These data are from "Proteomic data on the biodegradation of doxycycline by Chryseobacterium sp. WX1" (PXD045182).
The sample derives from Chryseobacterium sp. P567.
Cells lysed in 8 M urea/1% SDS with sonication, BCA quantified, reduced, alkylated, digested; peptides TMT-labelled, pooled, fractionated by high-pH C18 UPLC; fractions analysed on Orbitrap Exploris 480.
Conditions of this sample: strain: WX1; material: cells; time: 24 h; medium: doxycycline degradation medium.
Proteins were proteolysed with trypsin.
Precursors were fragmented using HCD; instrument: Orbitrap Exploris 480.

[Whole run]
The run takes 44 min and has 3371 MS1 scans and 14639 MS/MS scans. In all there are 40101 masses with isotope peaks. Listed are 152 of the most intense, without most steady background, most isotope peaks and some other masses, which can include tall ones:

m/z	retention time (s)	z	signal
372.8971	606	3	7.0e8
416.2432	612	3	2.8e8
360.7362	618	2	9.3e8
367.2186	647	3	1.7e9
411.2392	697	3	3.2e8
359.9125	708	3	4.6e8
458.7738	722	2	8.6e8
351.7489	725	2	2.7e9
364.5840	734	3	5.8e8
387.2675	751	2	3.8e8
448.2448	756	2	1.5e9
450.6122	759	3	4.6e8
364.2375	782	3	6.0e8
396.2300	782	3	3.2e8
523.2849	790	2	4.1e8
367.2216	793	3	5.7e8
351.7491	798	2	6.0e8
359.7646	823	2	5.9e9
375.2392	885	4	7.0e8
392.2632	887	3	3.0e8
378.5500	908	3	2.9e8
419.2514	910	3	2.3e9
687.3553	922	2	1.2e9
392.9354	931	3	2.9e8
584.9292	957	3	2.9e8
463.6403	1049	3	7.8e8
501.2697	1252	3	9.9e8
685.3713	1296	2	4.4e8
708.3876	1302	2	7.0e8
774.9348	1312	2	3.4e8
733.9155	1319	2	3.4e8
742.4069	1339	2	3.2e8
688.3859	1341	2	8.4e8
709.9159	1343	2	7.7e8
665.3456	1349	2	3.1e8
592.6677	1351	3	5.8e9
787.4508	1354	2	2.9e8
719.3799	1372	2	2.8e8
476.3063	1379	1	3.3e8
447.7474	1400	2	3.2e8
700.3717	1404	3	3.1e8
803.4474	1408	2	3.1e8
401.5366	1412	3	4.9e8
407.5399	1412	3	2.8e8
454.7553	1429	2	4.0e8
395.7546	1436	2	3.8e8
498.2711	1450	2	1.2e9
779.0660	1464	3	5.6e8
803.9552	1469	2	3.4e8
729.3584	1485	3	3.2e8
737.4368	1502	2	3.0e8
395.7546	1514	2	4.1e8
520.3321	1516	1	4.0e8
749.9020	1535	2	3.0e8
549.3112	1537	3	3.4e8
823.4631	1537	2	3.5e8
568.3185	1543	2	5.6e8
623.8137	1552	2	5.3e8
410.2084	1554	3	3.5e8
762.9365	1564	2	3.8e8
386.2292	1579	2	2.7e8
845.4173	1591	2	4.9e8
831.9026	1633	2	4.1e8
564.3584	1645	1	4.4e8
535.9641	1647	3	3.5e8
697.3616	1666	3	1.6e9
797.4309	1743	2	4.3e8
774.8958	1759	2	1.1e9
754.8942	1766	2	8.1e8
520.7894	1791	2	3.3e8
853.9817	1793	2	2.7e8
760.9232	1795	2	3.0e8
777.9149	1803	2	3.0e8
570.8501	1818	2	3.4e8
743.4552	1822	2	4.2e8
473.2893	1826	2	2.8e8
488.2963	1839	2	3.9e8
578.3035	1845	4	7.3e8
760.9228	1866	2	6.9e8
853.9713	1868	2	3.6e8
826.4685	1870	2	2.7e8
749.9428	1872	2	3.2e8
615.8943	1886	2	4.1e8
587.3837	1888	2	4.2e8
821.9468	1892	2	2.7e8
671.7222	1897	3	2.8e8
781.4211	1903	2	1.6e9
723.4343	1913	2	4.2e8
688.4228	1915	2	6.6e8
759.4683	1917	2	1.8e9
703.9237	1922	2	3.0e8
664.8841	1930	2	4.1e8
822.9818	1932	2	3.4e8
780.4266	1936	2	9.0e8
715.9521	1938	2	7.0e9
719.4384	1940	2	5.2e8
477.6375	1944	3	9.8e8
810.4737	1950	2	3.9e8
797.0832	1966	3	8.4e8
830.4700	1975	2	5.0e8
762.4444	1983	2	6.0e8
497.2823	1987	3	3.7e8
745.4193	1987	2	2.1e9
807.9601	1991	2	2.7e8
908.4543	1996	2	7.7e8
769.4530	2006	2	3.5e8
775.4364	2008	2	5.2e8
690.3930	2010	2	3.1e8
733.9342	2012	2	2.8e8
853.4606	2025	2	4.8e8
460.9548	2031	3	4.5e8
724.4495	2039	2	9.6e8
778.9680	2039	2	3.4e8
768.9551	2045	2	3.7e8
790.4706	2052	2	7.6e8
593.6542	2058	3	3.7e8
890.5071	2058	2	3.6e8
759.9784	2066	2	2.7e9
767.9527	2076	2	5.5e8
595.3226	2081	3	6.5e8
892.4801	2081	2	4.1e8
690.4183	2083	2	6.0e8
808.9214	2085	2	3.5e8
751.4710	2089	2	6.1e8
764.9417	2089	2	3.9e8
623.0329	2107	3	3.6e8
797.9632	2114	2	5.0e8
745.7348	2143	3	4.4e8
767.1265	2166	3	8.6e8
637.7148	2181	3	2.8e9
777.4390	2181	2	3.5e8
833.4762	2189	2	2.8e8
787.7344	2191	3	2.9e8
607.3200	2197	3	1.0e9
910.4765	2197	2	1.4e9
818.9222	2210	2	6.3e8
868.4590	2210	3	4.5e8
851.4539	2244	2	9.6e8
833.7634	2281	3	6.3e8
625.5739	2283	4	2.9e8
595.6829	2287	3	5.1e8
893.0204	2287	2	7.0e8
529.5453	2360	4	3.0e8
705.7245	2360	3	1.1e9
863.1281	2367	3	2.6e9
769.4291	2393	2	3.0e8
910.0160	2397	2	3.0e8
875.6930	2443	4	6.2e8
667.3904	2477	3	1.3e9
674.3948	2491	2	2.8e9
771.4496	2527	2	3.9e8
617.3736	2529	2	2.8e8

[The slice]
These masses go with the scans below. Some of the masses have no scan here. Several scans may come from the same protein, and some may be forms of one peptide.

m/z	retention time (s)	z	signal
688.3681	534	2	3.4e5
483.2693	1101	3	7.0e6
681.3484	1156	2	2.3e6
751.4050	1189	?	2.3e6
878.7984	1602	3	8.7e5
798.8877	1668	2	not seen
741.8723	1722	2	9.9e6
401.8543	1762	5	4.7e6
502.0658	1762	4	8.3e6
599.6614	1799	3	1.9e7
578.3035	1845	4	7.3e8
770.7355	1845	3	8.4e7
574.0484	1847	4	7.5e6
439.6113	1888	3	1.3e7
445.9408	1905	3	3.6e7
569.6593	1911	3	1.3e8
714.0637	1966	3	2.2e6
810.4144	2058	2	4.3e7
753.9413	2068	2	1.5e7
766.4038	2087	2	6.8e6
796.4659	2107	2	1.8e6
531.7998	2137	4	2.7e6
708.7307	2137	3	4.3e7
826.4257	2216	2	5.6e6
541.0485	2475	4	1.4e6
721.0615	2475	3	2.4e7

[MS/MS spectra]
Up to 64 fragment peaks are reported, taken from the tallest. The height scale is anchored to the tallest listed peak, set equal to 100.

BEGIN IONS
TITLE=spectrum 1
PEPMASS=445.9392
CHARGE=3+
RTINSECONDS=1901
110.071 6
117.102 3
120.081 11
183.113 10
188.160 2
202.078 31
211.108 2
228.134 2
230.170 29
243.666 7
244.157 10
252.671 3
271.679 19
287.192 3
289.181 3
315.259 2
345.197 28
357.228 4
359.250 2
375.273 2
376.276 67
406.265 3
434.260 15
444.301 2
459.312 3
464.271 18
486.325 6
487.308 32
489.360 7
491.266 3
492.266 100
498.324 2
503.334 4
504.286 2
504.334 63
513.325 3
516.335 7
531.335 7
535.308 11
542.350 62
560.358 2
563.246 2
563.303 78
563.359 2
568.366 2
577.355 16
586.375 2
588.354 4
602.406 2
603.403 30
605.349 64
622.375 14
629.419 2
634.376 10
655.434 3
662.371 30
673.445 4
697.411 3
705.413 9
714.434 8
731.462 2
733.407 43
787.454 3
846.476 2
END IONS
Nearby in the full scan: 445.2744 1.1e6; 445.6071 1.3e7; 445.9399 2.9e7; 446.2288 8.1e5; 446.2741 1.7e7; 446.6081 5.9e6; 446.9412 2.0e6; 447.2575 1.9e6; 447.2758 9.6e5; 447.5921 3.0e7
Candidate: [TMT6plex]-DFLQVQK[TMT6plex] (prob. 90%)
Protein: Oxidoreductase (EG352_11595, A0AAD0YW70, Chryseobacterium indologenes)
What each peak is: immonium F = 120.08 | internal QV = 228.13 | intact tag = 230.17 | y2-NH3++ = 244.16 | y2++ = 252.67 | b1 = 345.20 | y1-NH3 = 359.25 | y1 = 376.28 | a2 = 464.27 | y2-H2O = 486.33 | y2-NH3 = 487.31 | b2 = 492.27 | y2 = 504.33 | a3 = 577.36 | y3-NH3 = 586.38 | y3 = 603.40 | b3 = 605.35 | a4 = 705.41 | y4-NH3 = 714.43 | y4 = 731.46 | b4 = 733.41

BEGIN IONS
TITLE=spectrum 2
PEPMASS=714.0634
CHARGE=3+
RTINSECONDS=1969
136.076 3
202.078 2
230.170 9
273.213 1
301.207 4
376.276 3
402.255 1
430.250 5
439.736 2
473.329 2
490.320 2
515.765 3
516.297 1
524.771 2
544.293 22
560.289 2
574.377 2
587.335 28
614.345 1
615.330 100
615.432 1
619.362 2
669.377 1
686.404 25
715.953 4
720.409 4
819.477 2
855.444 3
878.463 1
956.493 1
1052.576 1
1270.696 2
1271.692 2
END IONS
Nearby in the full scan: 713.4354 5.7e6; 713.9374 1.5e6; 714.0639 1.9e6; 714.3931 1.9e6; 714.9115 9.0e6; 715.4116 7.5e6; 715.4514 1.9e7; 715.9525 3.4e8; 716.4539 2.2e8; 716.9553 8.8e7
Candidate: [TMT6plex]-M[Oxidation]IPQYTSAALVTENK[TMT6plex] (prob. 95%)
Protein: Histidine ammonia-lyase (hutH, A0A411DPB9, Chryseobacterium indologenes)
What each peak is: immonium Y = 136.08 | intact tag = 230.17 | y1 = 376.28 | y2 = 490.32 | y3 = 619.36 | y4 = 720.41 | y5 = 819.48 | b5 = 878.46

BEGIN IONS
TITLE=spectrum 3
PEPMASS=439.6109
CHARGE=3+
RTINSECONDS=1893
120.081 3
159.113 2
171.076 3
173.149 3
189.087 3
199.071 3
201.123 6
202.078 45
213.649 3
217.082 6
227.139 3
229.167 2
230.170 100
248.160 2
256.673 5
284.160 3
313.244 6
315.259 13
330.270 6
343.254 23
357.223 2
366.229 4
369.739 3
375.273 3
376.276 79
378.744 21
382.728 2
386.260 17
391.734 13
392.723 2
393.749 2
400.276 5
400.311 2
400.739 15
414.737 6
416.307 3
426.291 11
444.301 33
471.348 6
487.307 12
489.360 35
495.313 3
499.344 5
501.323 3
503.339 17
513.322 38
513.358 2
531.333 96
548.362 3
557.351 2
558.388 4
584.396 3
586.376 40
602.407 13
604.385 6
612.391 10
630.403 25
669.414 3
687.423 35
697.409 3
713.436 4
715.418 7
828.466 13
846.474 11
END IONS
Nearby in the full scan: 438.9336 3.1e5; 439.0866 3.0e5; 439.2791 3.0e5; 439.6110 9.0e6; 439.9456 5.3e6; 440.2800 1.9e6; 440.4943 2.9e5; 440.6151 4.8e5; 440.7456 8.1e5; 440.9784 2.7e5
Candidate: [TMT6plex]-ITSVT[Dehydrated]DLK[TMT6plex] (prob. 65%); alternatively [TMT6plex]-ITSVTD[Dehydrated]LK[TMT6plex] (prob. 25%)
Protein: YceI family protein (EU348_01150, A0A411DHL6, Chryseobacterium indologenes)
What each peak is (best match): internal T[Dehydrated]D-CO = 171.08 | internal TS = 189.09 | internal T[Dehydrated]D = 199.07 | intact tag = 230.17 | a1 = 315.26 | b1 = 343.25 | y1 = 376.28 | y5++ = 393.75 | a2 = 416.31 | b2-H2O = 426.29 | b2 = 444.30 | y2-H2O = 471.35 | y2 = 489.36 | a3 = 503.34 | b3-H2O = 513.32 | b3 = 531.33 | y3-H2O = 586.38 | a4 = 602.41 | y3 = 604.39 | b4-H2O = 612.39 | b4 = 630.40 | y4-H2O = 669.41 | y4 = 687.42 | b5 = 713.44 | b6 = 828.47

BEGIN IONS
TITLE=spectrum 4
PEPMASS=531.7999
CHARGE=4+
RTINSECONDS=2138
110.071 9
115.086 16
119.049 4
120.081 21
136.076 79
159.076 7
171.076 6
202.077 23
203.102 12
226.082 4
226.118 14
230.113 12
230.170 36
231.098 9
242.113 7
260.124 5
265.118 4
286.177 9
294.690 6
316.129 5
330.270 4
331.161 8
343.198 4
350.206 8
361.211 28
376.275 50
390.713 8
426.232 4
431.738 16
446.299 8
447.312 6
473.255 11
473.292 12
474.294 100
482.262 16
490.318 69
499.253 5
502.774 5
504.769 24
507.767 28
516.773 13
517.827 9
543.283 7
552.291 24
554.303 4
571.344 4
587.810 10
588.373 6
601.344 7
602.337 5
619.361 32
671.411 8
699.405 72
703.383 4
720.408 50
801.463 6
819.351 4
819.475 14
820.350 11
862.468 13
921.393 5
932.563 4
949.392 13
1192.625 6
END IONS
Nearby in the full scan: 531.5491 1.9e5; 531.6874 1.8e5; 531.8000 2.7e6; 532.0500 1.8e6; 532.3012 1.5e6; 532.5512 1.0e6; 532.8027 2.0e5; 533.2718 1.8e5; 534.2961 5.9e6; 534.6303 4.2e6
Compared with scan 2, the neutral mass is about 16.00 Da lighter. Shared peaks include scan 2's y1, y2, y3, y4 and y5. Shifted by that mass: that scan's b5 to 862.47.
Candidate: [TMT6plex]-MIPQYTSAALVTENK[TMT6plex] (prob. 99%)
Protein: Histidine ammonia-lyase (hutH, A0A411DPB9, Chryseobacterium indologenes)
What each peak is: immonium Y = 136.08 | internal SA = 159.08 | internal TE-CO = 203.10 | internal PQ = 226.12 | internal SAA = 230.11 | intact tag = 230.17 | internal TE = 231.10 | internal TSA-H2O = 242.11 | internal TSA = 260.12 | internal YT = 265.12 | internal TSAA = 331.16 | internal SAAL = 343.20 | b1 = 361.21 | y1 = 376.28 | a2 = 446.30 | y2-NH3 = 473.29 | b2 = 474.29 | y2 = 490.32 | b3 = 571.34 | y3-H2O = 601.34 | y3-NH3 = 602.34 | y3 = 619.36 | a4 = 671.41 | b4 = 699.41 | y4-NH3 = 703.38 | y4 = 720.41 | y5-H2O = 801.46 | y5 = 819.48 | b5 = 862.47 | y6 = 932.56 | b9 = 1192.63

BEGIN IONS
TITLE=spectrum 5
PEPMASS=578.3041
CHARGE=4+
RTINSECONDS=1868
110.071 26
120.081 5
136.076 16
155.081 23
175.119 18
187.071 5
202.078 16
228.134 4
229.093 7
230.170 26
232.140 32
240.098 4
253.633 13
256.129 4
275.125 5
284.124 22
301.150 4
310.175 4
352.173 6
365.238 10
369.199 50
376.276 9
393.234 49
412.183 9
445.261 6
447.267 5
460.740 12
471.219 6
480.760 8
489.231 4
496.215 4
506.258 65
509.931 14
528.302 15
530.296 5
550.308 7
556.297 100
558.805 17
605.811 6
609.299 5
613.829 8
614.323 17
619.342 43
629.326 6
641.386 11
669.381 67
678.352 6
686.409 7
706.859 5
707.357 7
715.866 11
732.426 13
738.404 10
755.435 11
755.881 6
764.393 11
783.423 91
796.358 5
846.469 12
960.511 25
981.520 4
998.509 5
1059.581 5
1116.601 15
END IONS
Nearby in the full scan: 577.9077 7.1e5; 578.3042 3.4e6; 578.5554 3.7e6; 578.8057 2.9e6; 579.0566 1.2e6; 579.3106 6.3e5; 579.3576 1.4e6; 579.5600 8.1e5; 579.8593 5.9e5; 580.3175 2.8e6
Candidate: [TMT6plex]-YYLNPGEQGVNNLLHHGR (prob. 99%)
Protein: Porin family protein (EU348_06480, A0A411DKF3, Chryseobacterium indologenes)
What each peak is: immonium H = 110.07 | immonium Y = 136.08 | internal PG = 155.08 | y1 = 175.12 | internal GE = 187.07 | internal LN = 228.13 | internal NN = 229.09 | intact tag = 230.17 | y2 = 232.14 | y4++ = 253.63 | internal HH = 275.13 | internal PGE = 284.12 | y5++ = 310.18 | y3-NH3 = 352.17 | a1 = 365.24 | y3 = 369.20 | b1 = 393.23 | internal PGEQ = 412.18 | y8++ = 480.76 | y4-NH3 = 489.23 | y4 = 506.26 | y14+++ = 509.93 | a2 = 528.30 | y9++ = 530.30 | b2 = 556.30 | y10++ = 558.81 | y11-NH3++ = 614.32 | y5 = 619.34 | a3 = 641.39 | b3 = 669.38 | y12-H2O++ = 678.35 | y13-H2O++ = 706.86 | y13-NH3++ = 707.36 | y13++ = 715.87 | y6 = 732.43 | y14-NH3++ = 755.88 | y14++ = 764.39 | b4 = 783.42 | y7 = 846.47 | y8 = 960.51 | y9 = 1059.58 | y10 = 1116.60

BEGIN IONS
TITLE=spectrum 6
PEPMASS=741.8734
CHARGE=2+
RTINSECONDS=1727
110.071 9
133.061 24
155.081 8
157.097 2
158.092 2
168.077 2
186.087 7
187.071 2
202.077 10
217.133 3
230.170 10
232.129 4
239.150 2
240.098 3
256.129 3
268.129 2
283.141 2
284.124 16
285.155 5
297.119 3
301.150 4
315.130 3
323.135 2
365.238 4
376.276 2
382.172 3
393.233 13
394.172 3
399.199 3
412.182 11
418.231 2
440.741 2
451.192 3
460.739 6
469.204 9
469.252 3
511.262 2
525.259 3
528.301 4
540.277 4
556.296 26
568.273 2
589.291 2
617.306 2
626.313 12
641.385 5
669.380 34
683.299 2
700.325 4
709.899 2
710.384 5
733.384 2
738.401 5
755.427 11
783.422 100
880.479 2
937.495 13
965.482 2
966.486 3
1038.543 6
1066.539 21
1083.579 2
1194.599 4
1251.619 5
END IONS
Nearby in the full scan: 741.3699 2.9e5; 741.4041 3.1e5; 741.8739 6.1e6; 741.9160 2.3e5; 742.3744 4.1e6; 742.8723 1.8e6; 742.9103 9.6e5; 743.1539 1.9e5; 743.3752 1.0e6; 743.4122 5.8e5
Relative to scan 5, this peptide measures about 827.46 Da lighter. Shared peaks include scan 5's b1, b2, b3 and b4. Moved by the same mass: scan 5's y8 to 133.06 (y1 here), y9 to 232.13 (y2 here).
Candidate: [TMT6plex]-YYLNPGEQGVN (prob. 99%)
Protein: Porin family protein (EU348_06480, A0A411DKF3, Chryseobacterium indologenes)
What each peak is: y1 = 133.06 | internal PG = 155.08 | internal GV = 157.10 | internal QG-CO = 158.09 | internal QG = 186.09 | internal GE = 187.07 | intact tag = 230.17 | y2 = 232.13 | internal PGE = 284.12 | internal QGV = 285.16 | internal GEQ-H2O = 297.12 | internal GEQ = 315.13 | a1 = 365.24 | b1 = 393.23 | y4-H2O = 399.20 | internal PGEQ = 412.18 | internal PGEQG = 469.20 | a2 = 528.30 | b2 = 556.30 | internal PGEQGV = 568.27 | a3 = 641.39 | b3 = 669.38 | y7-NH3 = 683.30 | y7 = 700.33 | a4 = 755.43 | b4 = 783.42 | b5 = 880.48 | b6 = 937.50 | a7 = 1038.54 | b7 = 1066.54 | b8 = 1194.60 | b9 = 1251.62

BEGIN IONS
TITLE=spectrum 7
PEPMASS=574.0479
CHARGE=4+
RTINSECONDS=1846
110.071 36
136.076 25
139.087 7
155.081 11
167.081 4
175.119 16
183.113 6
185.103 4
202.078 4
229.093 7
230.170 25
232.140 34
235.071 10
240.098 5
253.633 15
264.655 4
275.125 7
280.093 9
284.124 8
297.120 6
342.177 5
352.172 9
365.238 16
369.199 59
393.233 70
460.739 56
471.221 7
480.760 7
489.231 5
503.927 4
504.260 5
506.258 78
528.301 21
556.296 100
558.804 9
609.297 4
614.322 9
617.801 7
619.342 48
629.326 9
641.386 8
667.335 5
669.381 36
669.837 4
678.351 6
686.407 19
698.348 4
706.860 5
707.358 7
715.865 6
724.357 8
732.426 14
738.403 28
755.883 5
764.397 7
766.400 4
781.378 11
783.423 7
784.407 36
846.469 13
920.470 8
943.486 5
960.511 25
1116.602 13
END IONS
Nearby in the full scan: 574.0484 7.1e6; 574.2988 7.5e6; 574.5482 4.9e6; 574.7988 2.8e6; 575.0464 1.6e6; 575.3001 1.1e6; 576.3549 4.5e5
Candidate: [TMT6plex]-YYLN[Ammonia-loss]PGEQGVNNLLHHGR (prob. 35%); alternatively [TMT6plex]-YYLNPGEQ[Ammonia-loss]GVNNLLHHGR (prob. 30%)
Protein: Porin family protein (EU348_06480, A0A411DKF3, Chryseobacterium indologenes), if the peptide is right
What each peak is (best match): immonium H = 110.07 | immonium Y = 136.08 | internal PG = 155.08 | y1 = 175.12 | y3++ = 185.10 | internal NN = 229.09 | intact tag = 230.17 | y2 = 232.14 | y4++ = 253.63 | internal HH = 275.13 | internal PGE = 284.12 | internal NNL = 342.18 | y3-NH3 = 352.17 | a1 = 365.24 | y3 = 369.20 | b1 = 393.23 | internal YLN[Ammonia-loss]P = 471.22 | y8++ = 480.76 | y4-NH3 = 489.23 | y4 = 506.26 | a2 = 528.30 | b2 = 556.30 | y10++ = 558.80 | y11-NH3++ = 614.32 | y5 = 619.34 | a3 = 641.39 | b3 = 669.38 | y12-H2O++ = 678.35 | y13-H2O++ = 706.86 | y13-NH3++ = 707.36 | y13++ = 715.87 | y6 = 732.43 | a4 = 738.40 | y14-NH3++ = 755.88 | y14++ = 764.40 | b4 = 766.40 | y7 = 846.47 | b6 = 920.47 | y8-NH3 = 943.49 | y8 = 960.51 | y10 = 1116.60

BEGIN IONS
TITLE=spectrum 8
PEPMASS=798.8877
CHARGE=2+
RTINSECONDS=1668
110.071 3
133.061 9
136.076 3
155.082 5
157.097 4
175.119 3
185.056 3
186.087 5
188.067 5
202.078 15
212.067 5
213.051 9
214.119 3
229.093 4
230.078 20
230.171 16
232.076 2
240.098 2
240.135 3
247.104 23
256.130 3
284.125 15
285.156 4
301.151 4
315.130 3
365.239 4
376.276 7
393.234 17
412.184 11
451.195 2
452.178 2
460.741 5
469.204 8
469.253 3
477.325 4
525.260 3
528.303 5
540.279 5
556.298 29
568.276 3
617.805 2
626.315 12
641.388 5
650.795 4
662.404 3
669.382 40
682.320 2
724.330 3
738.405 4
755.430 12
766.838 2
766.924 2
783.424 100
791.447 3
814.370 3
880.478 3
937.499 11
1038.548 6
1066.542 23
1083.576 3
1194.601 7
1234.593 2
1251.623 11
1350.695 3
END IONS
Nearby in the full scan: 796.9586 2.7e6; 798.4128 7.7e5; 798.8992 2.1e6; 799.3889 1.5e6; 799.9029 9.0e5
Compared with scan 6, the neutral mass is about 114.03 Da heavier. Recurring here: scan 6's b3, b4, b5, b6, b7, b8, b9 and y1. Moved by the same mass: scan 6's y7 to 814.37 (y8 here).
Candidate: [TMT6plex]-YYLNPGEQGVNN (prob. 90%)
Protein: Porin family protein (EU348_06480, A0A411DKF3, Chryseobacterium indologenes)
What each peak is: y1 = 133.06 | immonium Y = 136.08 | internal PG = 155.08 | internal GV = 157.10 | internal QG = 186.09 | internal VN = 214.12 | y2-H2O = 229.09 | y2-NH3 = 230.08 | intact tag = 230.17 | y2 = 247.10 | internal PGE = 284.13 | internal QGV = 285.16 | internal GEQ = 315.13 | a1 = 365.24 | b1 = 393.23 | internal PGEQ = 412.18 | internal PGEQG = 469.20 | a2 = 528.30 | b2 = 556.30 | internal PGEQGV = 568.28 | a3 = 641.39 | b3 = 669.38 | a4 = 755.43 | b4 = 783.42 | y8 = 814.37 | b5 = 880.48 | b6 = 937.50 | a7 = 1038.55 | b7 = 1066.54 | b8 = 1194.60 | b9-NH3 = 1234.59 | b9 = 1251.62 | b10 = 1350.70

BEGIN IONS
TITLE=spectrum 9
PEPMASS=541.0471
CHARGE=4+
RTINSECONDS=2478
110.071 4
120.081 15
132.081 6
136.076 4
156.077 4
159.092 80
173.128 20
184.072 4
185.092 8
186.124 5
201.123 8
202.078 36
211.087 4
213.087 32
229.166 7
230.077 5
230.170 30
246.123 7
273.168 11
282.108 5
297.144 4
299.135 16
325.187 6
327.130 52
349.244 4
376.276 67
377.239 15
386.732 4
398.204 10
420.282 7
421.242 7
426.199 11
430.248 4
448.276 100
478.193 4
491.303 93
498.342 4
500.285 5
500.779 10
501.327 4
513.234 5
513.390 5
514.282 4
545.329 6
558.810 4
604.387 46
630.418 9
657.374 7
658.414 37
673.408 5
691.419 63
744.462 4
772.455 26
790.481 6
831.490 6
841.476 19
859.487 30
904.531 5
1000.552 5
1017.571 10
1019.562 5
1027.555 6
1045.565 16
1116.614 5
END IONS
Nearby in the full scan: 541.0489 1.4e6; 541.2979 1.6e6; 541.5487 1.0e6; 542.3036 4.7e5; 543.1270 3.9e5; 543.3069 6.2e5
Candidate: [TMT6plex]-FAPLNSWPDNVSLDK[TMT6plex] (prob. 99%)
Protein: Catalase-peroxidase (katG, A0A411DK29, Chryseobacterium indologenes)
What each peak is: immonium F = 120.08 | immonium W = 159.09 | internal SL-CO = 173.13 | internal PD-CO = 185.09 | internal SL = 201.12 | internal PD = 213.09 | internal DN = 230.08 | intact tag = 230.17 | internal PLN = 325.19 | internal PDN = 327.13 | a1 = 349.24 | y1 = 376.28 | b1 = 377.24 | a2 = 420.28 | internal PDNV = 426.20 | b2 = 448.28 | y2 = 491.30 | internal PDNVS = 513.23 | b3 = 545.33 | y8++ = 558.81 | y3 = 604.39 | a4 = 630.42 | b4 = 658.41 | y4-H2O = 673.41 | y4 = 691.42 | a5 = 744.46 | b5 = 772.46 | y5 = 790.48 | a6 = 831.49 | b6-H2O = 841.48 | b6 = 859.49 | y6 = 904.53 | a7 = 1017.57 | y7 = 1019.56 | b7-H2O = 1027.56 | b7 = 1045.57 | y8 = 1116.61

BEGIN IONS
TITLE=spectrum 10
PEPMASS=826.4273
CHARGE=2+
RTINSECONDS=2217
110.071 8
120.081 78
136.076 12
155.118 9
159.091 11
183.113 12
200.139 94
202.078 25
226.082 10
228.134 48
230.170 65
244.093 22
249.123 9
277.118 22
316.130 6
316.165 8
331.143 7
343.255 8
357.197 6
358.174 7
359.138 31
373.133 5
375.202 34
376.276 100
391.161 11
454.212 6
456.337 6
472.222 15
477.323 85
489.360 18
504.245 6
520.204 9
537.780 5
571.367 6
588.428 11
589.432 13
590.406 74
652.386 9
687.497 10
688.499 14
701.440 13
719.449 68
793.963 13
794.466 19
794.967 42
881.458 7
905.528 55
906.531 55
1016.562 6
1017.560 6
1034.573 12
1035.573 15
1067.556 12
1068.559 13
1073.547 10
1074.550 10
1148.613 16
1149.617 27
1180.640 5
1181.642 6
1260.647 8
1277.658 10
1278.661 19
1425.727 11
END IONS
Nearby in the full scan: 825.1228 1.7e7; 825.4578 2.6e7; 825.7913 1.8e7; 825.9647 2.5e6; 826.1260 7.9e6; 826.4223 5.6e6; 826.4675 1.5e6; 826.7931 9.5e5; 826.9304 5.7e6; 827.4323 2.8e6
Candidate: NLFENEWELTK[TMT6plex] (prob. 99%)
Protein: Catalase-peroxidase (katG, A0A411DK29, Chryseobacterium indologenes)
What each peak is: immonium F = 120.08 | immonium W = 159.09 | a2 = 200.14 | internal EN-H2O = 226.08 | b2 = 228.13 | intact tag = 230.17 | internal EN = 244.09 | internal FE-CO = 249.12 | internal FE = 277.12 | internal EW = 316.13 | b3-NH3 = 358.17 | internal ENE = 373.13 | b3 = 375.20 | y1 = 376.28 | internal FEN = 391.16 | y2 = 477.32 | b4 = 504.25 | internal FENE = 520.20 | y3 = 590.41 | y4-H2O = 701.44 | y4 = 719.45 | y5 = 905.53 | y5 isotope = 906.53 | y6-H2O = 1016.56 | y6-H2O isotope = 1017.56 | y6 = 1034.57 | y6 isotope = 1035.57 | y7 = 1148.61 | y8 = 1277.66

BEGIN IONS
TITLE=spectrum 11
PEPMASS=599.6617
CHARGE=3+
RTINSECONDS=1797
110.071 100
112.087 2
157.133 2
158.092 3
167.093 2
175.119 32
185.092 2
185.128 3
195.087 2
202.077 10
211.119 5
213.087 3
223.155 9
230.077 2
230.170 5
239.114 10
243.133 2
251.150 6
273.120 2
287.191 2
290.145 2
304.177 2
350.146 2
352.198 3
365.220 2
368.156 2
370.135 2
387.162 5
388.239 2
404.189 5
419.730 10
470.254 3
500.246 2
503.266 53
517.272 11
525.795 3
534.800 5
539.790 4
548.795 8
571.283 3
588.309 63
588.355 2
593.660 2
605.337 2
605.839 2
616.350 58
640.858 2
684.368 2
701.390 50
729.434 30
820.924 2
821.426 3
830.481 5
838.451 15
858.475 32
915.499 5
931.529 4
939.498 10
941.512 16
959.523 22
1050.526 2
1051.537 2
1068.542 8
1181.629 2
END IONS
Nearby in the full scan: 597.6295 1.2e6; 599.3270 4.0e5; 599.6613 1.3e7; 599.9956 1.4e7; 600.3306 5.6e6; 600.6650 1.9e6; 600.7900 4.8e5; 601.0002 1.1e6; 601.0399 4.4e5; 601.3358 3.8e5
Candidate: [TMT6plex]-GTDLIETHIALNDR (prob. 99%)
Protein: Carbamoyl phosphate synthase small chain (carA, A0A411DL19, Chryseobacterium indologenes)
What each peak is: immonium H = 110.07 | immonium R-NH3 = 112.09 | internal IA-CO = 157.13 | y1-NH3 = 158.09 | y1 = 175.12 | internal IA = 185.13 | internal TH-CO = 211.12 | internal HI-CO = 223.16 | internal ND = 230.08 | intact tag = 230.17 | internal TH = 239.11 | internal IE = 243.13 | internal HI = 251.15 | y2-NH3 = 273.12 | b1 = 287.19 | y2 = 290.15 | internal ETH-H2O = 350.15 | internal THI = 352.20 | internal ETH = 368.16 | y3-NH3 = 387.16 | b2 = 388.24 | y3 = 404.19 | y7++ = 419.73 | y8++ = 470.25 | y4-NH3 = 500.25 | b3 = 503.27 | y4 = 517.27 | b8-H2O++ = 539.79 | b8++ = 548.80 | y5-NH3 = 571.28 | y5 = 588.31 | a4 = 588.36 | precursor-H2O+++ = 593.66 | b9++ = 605.34 | b9++ isotope = 605.84 | b4 = 616.35 | b10++ = 640.86 | y6-NH3 = 684.37 | y6 = 701.39 | b5 = 729.43 | y7-NH3 = 821.43 | a6 = 830.48 | y7 = 838.45 | b6 = 858.48 | a7 = 931.53 | y8 = 939.50 | b7-H2O = 941.51 | b7 = 959.52 | y9-H2O = 1050.53 | y9-H2O isotope = 1051.54 | y9 = 1068.54 | y10 = 1181.63

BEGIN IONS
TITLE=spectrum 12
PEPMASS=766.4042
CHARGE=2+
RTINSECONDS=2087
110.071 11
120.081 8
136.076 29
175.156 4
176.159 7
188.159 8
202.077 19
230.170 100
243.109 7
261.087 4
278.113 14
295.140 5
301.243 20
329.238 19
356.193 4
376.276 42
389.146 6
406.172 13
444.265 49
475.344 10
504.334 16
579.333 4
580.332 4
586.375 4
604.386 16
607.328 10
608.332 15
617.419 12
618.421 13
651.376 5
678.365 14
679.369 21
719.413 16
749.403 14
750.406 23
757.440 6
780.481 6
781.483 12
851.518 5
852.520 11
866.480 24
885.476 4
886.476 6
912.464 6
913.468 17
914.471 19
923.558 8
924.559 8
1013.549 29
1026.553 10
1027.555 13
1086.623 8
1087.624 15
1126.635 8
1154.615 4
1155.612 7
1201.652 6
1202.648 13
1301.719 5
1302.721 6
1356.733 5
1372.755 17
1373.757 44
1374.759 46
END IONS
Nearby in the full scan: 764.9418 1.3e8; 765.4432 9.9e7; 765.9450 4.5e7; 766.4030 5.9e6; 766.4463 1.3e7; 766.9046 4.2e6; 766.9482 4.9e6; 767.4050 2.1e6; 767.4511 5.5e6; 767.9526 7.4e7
Candidate: YNQLFFDEVK[TMT6plex] (prob. 99%)
Protein: Uncharacterized protein (EU348_11700, A0A411DN66, Chryseobacterium indologenes)
What each peak is: immonium F = 120.08 | immonium Y = 136.08 | intact tag = 230.17 | b2-NH3 = 261.09 | b2 = 278.11 | internal NQL = 356.19 | y1 = 376.28 | b3-NH3 = 389.15 | b3 = 406.17 | y2 = 475.34 | y3-H2O = 586.38 | y3 = 604.39 | y4 = 719.41 | y5 = 866.48 | y6 = 1013.55 | y7 = 1126.64

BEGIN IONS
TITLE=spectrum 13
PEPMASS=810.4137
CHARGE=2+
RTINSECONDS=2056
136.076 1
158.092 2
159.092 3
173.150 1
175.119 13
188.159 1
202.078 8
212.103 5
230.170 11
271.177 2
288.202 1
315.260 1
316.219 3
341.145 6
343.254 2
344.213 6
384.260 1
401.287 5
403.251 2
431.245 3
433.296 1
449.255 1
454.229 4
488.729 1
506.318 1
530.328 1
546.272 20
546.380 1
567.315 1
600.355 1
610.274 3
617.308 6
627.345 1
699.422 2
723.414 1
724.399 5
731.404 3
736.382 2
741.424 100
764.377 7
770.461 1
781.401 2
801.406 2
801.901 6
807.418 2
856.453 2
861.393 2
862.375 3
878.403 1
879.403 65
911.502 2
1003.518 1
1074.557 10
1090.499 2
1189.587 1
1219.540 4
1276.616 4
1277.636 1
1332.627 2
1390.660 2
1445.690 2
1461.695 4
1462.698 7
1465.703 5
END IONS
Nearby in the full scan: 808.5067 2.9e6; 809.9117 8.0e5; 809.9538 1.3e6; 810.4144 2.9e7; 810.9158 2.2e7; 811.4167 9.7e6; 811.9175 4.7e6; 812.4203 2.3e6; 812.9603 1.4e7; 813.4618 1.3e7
Candidate: [TMT6plex]-NSDAFDPNELLR (prob. 99%)
Protein: DUF255 domain-containing protein (EU348_04125, A0A411DJ40, Chryseobacterium indologenes)
What each peak is: y1-NH3 = 158.09 | y1 = 175.12 | internal PN = 212.10 | intact tag = 230.17 | y2-NH3 = 271.18 | y2 = 288.20 | a1 = 316.22 | internal PNE = 341.15 | b1 = 344.21 | y3-NH3 = 384.26 | y3 = 401.29 | a2 = 403.25 | b2 = 431.25 | internal PNEL = 454.23 | y4 = 530.33 | b3 = 546.27 | internal PNELL = 567.32 | b4 = 617.31 | y5-NH3 = 627.35 | y6-H2O = 723.41 | y6-NH3 = 724.40 | a5 = 736.38 | y6 = 741.42 | b5 = 764.38 | precursor-H2O++ = 801.41 | precursor-NH3++ = 801.90 | y7 = 856.45 | b6-H2O = 861.39 | b6-NH3 = 862.38 | b6 = 879.40 | y8 = 1003.52 | y9 = 1074.56 | b8 = 1090.50 | y10 = 1189.59 | b9 = 1219.54 | y11 = 1276.62 | b10 = 1332.63

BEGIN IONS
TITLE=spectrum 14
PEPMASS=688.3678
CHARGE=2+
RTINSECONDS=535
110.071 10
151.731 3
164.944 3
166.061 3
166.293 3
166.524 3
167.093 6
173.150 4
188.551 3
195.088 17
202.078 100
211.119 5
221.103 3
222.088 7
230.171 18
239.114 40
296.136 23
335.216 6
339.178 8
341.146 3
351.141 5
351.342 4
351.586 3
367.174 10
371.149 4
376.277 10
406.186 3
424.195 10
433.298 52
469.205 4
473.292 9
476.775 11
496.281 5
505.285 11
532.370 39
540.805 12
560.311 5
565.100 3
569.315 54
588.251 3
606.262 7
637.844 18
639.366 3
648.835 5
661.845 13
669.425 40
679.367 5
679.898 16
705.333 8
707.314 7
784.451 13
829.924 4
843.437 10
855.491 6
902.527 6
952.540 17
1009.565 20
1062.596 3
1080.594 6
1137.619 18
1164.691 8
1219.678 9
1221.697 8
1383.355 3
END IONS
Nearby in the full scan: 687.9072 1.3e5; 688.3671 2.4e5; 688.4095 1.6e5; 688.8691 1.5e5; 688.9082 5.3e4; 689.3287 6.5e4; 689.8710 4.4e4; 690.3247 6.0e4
Candidate: THGAGPADHVGK[TMT6plex] (prob. 99%)
Protein: Catalase-peroxidase (katG, A0A411DK29, Chryseobacterium indologenes)
What each peak is: immonium H = 110.07 | internal HG-CO = 167.09 | internal HG = 195.09 | a2 = 211.12 | b2-H2O = 221.10 | intact tag = 230.17 | b2 = 239.11 | b3 = 296.14 | a4 = 339.18 | internal GPAD = 341.15 | b4 = 367.17 | y1 = 376.28 | b5-H2O = 406.19 | b5 = 424.20 | y2 = 433.30 | y7++ = 476.78 | y8-H2O++ = 496.28 | y8++ = 505.29 | y3 = 532.37 | y9++ = 540.81 | y10-H2O++ = 560.31 | y10++ = 569.32 | y11++ = 637.84 | y4 = 669.43 | precursor-H2O++ = 679.37 | b8 = 707.31 | y5 = 784.45 | y6 = 855.49 | y7 = 952.54 | y8 = 1009.57 | y9-H2O = 1062.60 | y9 = 1080.59 | y10 = 1137.62

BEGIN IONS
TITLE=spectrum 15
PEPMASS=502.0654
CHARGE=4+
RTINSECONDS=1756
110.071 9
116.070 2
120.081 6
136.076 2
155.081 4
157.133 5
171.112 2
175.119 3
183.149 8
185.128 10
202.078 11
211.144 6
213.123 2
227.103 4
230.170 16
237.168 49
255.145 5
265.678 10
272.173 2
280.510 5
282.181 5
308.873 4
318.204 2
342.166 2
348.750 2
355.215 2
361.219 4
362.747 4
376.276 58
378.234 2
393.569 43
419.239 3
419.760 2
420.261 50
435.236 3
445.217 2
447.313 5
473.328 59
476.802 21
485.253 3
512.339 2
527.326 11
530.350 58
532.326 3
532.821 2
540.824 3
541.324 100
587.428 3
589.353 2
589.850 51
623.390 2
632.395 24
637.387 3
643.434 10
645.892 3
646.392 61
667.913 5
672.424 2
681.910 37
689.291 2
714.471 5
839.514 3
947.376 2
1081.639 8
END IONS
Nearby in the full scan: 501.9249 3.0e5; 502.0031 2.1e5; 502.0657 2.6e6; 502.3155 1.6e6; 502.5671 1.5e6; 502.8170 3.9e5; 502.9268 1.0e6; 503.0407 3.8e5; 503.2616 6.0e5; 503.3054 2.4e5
Candidate: [TMT6plex]-K[TMT6plex]HDLEPLALGPK[TMT6plex] (prob. 99%)
Protein: Histidine ammonia-lyase (hutH, A0A411DPB9, Chryseobacterium indologenes)
What each peak is: immonium H = 110.07 | internal GP = 155.08 | internal LA-CO = 157.13 | internal LG = 171.11 | internal PL-CO = 183.15 | internal LA = 185.13 | internal PL = 211.14 | internal EP = 227.10 | intact tag = 230.17 | y2++ = 237.17 | y3++ = 265.68 | b3+++ = 280.51 | internal PLA = 282.18 | b4+++ = 318.20 | b5+++ = 361.22 | b2++ = 362.75 | y1 = 376.28 | b6+++ = 393.57 | b3++ = 420.26 | y2 = 473.33 | b4++ = 476.80 | y3-H2O = 512.34 | y8++ = 527.33 | y3 = 530.35 | b5++ = 541.32 | b1 = 587.43 | b6++ = 589.85 | b7-H2O++ = 637.39 | y4 = 643.43 | b7++ = 646.39 | b8++ = 681.91 | y5 = 714.47 | b3 = 839.51 | b5 = 1081.64

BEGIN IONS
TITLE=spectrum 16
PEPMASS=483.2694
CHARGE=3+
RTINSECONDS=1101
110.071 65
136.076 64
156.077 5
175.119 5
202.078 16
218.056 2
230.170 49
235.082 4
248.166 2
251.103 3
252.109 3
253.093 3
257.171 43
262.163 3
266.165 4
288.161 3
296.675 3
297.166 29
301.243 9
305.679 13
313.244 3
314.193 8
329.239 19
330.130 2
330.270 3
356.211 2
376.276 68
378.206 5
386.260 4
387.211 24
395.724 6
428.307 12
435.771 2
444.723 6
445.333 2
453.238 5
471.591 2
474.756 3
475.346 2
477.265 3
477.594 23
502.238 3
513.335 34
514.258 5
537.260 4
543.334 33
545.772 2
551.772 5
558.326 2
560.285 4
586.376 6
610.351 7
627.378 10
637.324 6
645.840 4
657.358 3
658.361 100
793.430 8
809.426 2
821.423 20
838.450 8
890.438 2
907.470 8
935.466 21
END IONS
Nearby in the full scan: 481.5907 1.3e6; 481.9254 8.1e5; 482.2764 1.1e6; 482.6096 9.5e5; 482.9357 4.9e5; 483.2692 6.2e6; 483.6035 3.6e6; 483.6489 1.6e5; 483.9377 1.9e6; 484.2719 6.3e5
Candidate: [TMT6plex]-VVDDYNHK[TMT6plex] (prob. 99%)
Protein: TssN family type VI secretion system protein (EU348_11195, A0A411DMX2, Chryseobacterium indologenes)
What each peak is: immonium H = 110.07 | immonium Y = 136.08 | intact tag = 230.17 | internal NH = 252.11 | y2++ = 257.17 | a1 = 301.24 | y3-NH3++ = 305.68 | y3++ = 314.19 | b1 = 329.24 | internal VDD = 330.13 | y1 = 376.28 | y4-NH3++ = 387.21 | y4++ = 395.72 | b2 = 428.31 | y5-NH3++ = 444.72 | y5++ = 453.24 | precursor-H2O+++ = 477.27 | precursor-NH3+++ = 477.59 | y6-NH3++ = 502.24 | y2 = 513.34 | b3 = 543.33 | y7-NH3++ = 551.77 | y7++ = 560.29 | y3-NH3 = 610.35 | y3 = 627.38 | b4 = 658.36 | a5 = 793.43 | b5 = 821.42 | a6 = 907.47 | b6 = 935.47

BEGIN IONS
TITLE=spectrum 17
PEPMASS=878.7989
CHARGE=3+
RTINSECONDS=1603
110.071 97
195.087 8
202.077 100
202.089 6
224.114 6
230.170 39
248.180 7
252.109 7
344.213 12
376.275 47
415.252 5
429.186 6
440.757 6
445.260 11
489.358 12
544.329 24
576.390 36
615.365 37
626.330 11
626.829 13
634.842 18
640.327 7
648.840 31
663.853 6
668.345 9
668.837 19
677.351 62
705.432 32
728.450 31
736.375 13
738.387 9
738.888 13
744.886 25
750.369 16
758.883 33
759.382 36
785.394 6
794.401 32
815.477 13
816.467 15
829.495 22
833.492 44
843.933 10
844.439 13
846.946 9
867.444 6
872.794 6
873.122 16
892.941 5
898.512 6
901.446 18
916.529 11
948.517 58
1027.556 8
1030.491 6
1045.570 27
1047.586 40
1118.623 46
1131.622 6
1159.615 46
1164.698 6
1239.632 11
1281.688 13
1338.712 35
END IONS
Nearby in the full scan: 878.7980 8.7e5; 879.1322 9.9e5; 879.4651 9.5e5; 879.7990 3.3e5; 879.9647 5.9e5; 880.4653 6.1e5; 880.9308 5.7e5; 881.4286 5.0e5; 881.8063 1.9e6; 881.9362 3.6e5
Candidate: [TMT6plex]-NTVAITSQ[Deamidated]NHGYAVDQESLK[TMT6plex] (prob. 90%); alternatively [TMT6plex]-NTVAITSQN[Deamidated]HGYAVDQESLK[TMT6plex] (prob. 5%)
Protein: Carbamoyl phosphate synthase small chain (carA, A0A411DL19, Chryseobacterium indologenes)
What each peak is (best match): immonium H = 110.07 | internal HG = 195.09 | internal NH-CO = 224.11 | intact tag = 230.17 | internal NH = 252.11 | b1 = 344.21 | y1 = 376.28 | internal HGYA = 429.19 | b2 = 445.26 | y2 = 489.36 | b3 = 544.33 | y3 = 576.39 | b4 = 615.37 | b10-NH3++ = 640.33 | b10++ = 648.84 | b11-H2O++ = 668.35 | b11-NH3++ = 668.84 | b11++ = 677.35 | y4 = 705.43 | b5 = 728.45 | y11++ = 738.39 | y11++ isotope = 738.89 | b12-NH3++ = 750.37 | b12++ = 758.88 | b12++ isotope = 759.38 | b13-H2O++ = 785.39 | b13++ = 794.40 | y5-H2O = 815.48 | y5-NH3 = 816.47 | b6 = 829.50 | y5 = 833.49 | b14++ = 843.93 | b14++ isotope = 844.44 | precursor-H2O+++ = 872.79 | precursor-NH3+++ = 873.12 | b15-NH3++ = 892.94 | b7-H2O = 898.51 | b15++ = 901.45 | b7 = 916.53 | y6 = 948.52 | b8-H2O = 1027.56 | b8 = 1045.57 | y7 = 1047.59 | y8 = 1118.62 | a9 = 1131.62 | b9 = 1159.62 | y9 = 1281.69 | y10 = 1338.71

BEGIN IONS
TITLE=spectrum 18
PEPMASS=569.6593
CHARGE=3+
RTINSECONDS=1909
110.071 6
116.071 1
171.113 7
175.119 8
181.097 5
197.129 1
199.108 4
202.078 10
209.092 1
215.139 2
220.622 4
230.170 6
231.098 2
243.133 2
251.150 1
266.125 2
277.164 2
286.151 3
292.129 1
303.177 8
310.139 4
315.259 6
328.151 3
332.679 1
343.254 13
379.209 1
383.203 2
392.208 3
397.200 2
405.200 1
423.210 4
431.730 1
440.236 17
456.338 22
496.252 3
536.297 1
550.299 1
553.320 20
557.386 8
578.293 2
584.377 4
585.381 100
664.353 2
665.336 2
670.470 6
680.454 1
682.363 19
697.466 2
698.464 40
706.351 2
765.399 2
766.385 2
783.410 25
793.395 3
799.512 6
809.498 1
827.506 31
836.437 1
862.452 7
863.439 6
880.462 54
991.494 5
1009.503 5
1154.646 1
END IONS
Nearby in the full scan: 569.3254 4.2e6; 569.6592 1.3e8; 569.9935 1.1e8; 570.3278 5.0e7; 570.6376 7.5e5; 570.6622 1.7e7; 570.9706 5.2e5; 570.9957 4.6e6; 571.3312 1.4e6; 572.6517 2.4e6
Candidate: [TMT6plex]-ILEIEPTELHQR (prob. 99%)
Protein: Fructose-1,6-bisphosphatase class 1 (fbp, A0A411DJ07, Chryseobacterium indologenes)
What each peak is: immonium H = 110.07 | internal PT-CO = 171.11 | y1 = 175.12 | internal PT-H2O = 181.10 | internal PT = 199.11 | internal LE-CO = 215.14 | y3++ = 220.62 | intact tag = 230.17 | internal TE = 231.10 | internal LE = 243.13 | internal LH = 251.15 | internal HQ = 266.13 | y4++ = 277.16 | y2-NH3 = 286.15 | y2 = 303.18 | internal EPT-H2O = 310.14 | a1 = 315.26 | internal EPT = 328.15 | y5-H2O++ = 332.68 | b1 = 343.25 | internal LHQ = 379.21 | y6-H2O++ = 383.20 | y6++ = 392.21 | y3-NH3 = 423.21 | y7-H2O++ = 431.73 | y3 = 440.24 | b2 = 456.34 | y8-H2O++ = 496.25 | y4-NH3 = 536.30 | y4 = 553.32 | a3 = 557.39 | internal PTELH = 578.29 | b3 = 585.38 | y5-H2O = 664.35 | y5-NH3 = 665.34 | a4 = 670.47 | b4-H2O = 680.45 | y5 = 682.36 | b4 = 698.46 | internal PTELHQ = 706.35 | y6-H2O = 765.40 | y6-NH3 = 766.39 | y6 = 783.41 | a5 = 799.51 | b5-H2O = 809.50 | b5 = 827.51 | y7-H2O = 862.45 | y7-NH3 = 863.44 | y7 = 880.46 | y8-H2O = 991.49 | y8 = 1009.50 | b8 = 1154.65

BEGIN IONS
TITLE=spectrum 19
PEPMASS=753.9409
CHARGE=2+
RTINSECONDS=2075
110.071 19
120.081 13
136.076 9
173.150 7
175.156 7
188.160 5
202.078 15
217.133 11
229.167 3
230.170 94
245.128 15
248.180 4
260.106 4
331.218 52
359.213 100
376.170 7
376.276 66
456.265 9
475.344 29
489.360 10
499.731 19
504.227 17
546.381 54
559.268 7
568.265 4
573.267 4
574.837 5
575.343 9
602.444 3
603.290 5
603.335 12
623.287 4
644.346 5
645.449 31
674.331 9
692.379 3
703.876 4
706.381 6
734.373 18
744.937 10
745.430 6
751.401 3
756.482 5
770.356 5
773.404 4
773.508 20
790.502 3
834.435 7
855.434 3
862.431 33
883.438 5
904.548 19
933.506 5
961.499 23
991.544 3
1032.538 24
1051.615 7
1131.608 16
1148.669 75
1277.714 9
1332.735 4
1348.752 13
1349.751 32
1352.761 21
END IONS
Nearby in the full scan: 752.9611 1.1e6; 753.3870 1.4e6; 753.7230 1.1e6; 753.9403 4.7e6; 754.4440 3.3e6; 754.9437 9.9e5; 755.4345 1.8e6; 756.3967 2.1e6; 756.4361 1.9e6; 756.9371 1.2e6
Candidate: [TMT6plex]-EPFMQVAVK[TMT6plex] (prob. 99%)
Protein: TonB C-terminal domain-containing protein (EU348_13650, A0A411DU84, Chryseobacterium indologenes)
What each peak is: immonium F = 120.08 | internal PF-CO = 217.13 | intact tag = 230.17 | internal PF = 245.13 | internal MQ = 260.11 | a1 = 331.22 | b1 = 359.21 | internal PFM = 376.17 | y1 = 376.28 | b2 = 456.27 | y2 = 475.34 | internal PFMQ = 504.23 | y3 = 546.38 | y8++ = 574.84 | a3 = 575.34 | b3 = 603.34 | y4 = 645.45 | internal PFMQVA = 674.33 | a4 = 706.38 | b4 = 734.37 | precursor-H2O++ = 744.94 | precursor-NH3++ = 745.43 | y5-NH3 = 756.48 | y5 = 773.51 | a5 = 834.44 | b5 = 862.43 | y6 = 904.55 | a6 = 933.51 | b6 = 961.50 | b7 = 1032.54 | y7 = 1051.62 | b8 = 1131.61 | y8 = 1148.67

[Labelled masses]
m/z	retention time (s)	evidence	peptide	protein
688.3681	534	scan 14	THGAGPADHVGK[TMT6plex]	katG
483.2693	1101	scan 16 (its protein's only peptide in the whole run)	[TMT6plex]-VVDDYNHK[TMT6plex]	TssN family type VI secretion system protein (A0A411DMX2) (rests on one peptide)
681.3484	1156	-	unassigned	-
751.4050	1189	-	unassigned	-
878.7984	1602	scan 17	[TMT6plex]-NTVAITSQ[Deamidated]NHGYAVDQESLK[TMT6plex] (site uncertain)	carA
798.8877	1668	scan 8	[TMT6plex]-YYLNPGEQGVNN	Porin family protein (A0A411DKF3)
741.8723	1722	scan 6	[TMT6plex]-YYLNPGEQGVN	Porin family protein (A0A411DKF3)
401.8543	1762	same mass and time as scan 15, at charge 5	[TMT6plex]-K[TMT6plex]HDLEPLALGPK[TMT6plex]	hutH
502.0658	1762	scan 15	[TMT6plex]-K[TMT6plex]HDLEPLALGPK[TMT6plex]	hutH
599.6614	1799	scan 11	[TMT6plex]-GTDLIETHIALNDR	carA
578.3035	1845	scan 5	[TMT6plex]-YYLNPGEQGVNNLLHHGR	Porin family protein (A0A411DKF3)
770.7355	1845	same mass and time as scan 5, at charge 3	[TMT6plex]-YYLNPGEQGVNNLLHHGR	Porin family protein (A0A411DKF3)
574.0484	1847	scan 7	[TMT6plex]-YYLN[Ammonia-loss]PGEQGVNNLLHHGR (only a guess)	Porin family protein (A0A411DKF3), if the peptide is right
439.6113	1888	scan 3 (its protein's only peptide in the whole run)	[TMT6plex]-ITSVT[Dehydrated]DLK[TMT6plex] (site uncertain)	YceI family protein (A0A411DHL6) (rests on one peptide)
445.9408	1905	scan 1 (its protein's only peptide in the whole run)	[TMT6plex]-DFLQVQK[TMT6plex]	Oxidoreductase (A0AAD0YW70) (rests on one peptide)
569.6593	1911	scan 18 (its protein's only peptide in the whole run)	[TMT6plex]-ILEIEPTELHQR	fbp (rests on one peptide)
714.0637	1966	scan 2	[TMT6plex]-M[Oxidation]IPQYTSAALVTENK[TMT6plex]	hutH
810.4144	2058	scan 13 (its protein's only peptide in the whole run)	[TMT6plex]-NSDAFDPNELLR	DUF255 domain-containing protein (A0A411DJ40) (rests on one peptide)
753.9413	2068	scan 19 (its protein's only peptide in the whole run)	[TMT6plex]-EPFMQVAVK[TMT6plex]	TonB C-terminal domain-containing protein (A0A411DU84) (rests on one peptide)
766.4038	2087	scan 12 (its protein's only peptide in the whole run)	YNQLFFDEVK[TMT6plex]	Uncharacterized protein (A0A411DN66) (rests on one peptide)
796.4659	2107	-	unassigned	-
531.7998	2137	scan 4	[TMT6plex]-MIPQYTSAALVTENK[TMT6plex]	hutH
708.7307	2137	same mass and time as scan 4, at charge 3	[TMT6plex]-MIPQYTSAALVTENK[TMT6plex]	hutH
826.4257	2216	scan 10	NLFENEWELTK[TMT6plex]	katG
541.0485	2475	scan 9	[TMT6plex]-FAPLNSWPDNVSLDK[TMT6plex]	katG
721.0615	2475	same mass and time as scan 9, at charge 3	[TMT6plex]-FAPLNSWPDNVSLDK[TMT6plex]	katG

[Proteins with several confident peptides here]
- Scans 2, 4 and 15: 2 peptides of Histidine ammonia-lyase (hutH, A0A411DPB9, Chryseobacterium indologenes). These scans cover residues 175-186 and 377-391 of its 497 residues.
- Scans 5, 6 and 8: 3 peptides of Porin family protein (EU348_06480, A0A411DKF3, Chryseobacterium indologenes). These scans cover residues 93-110 of its 196 residues. Scan 7 may belong here too.
- Scans 9, 10 and 14: 3 peptides of Catalase-peroxidase (katG, A0A411DK29, Chryseobacterium indologenes). These scans cover residues 123-137, 295-306 and 355-365 of its 759 residues.
- Scans 11 and 17: 2 peptides of Carbamoyl phosphate synthase small chain (carA, A0A411DL19, Chryseobacterium indologenes). These scans cover residues 280-313 of its 360 residues.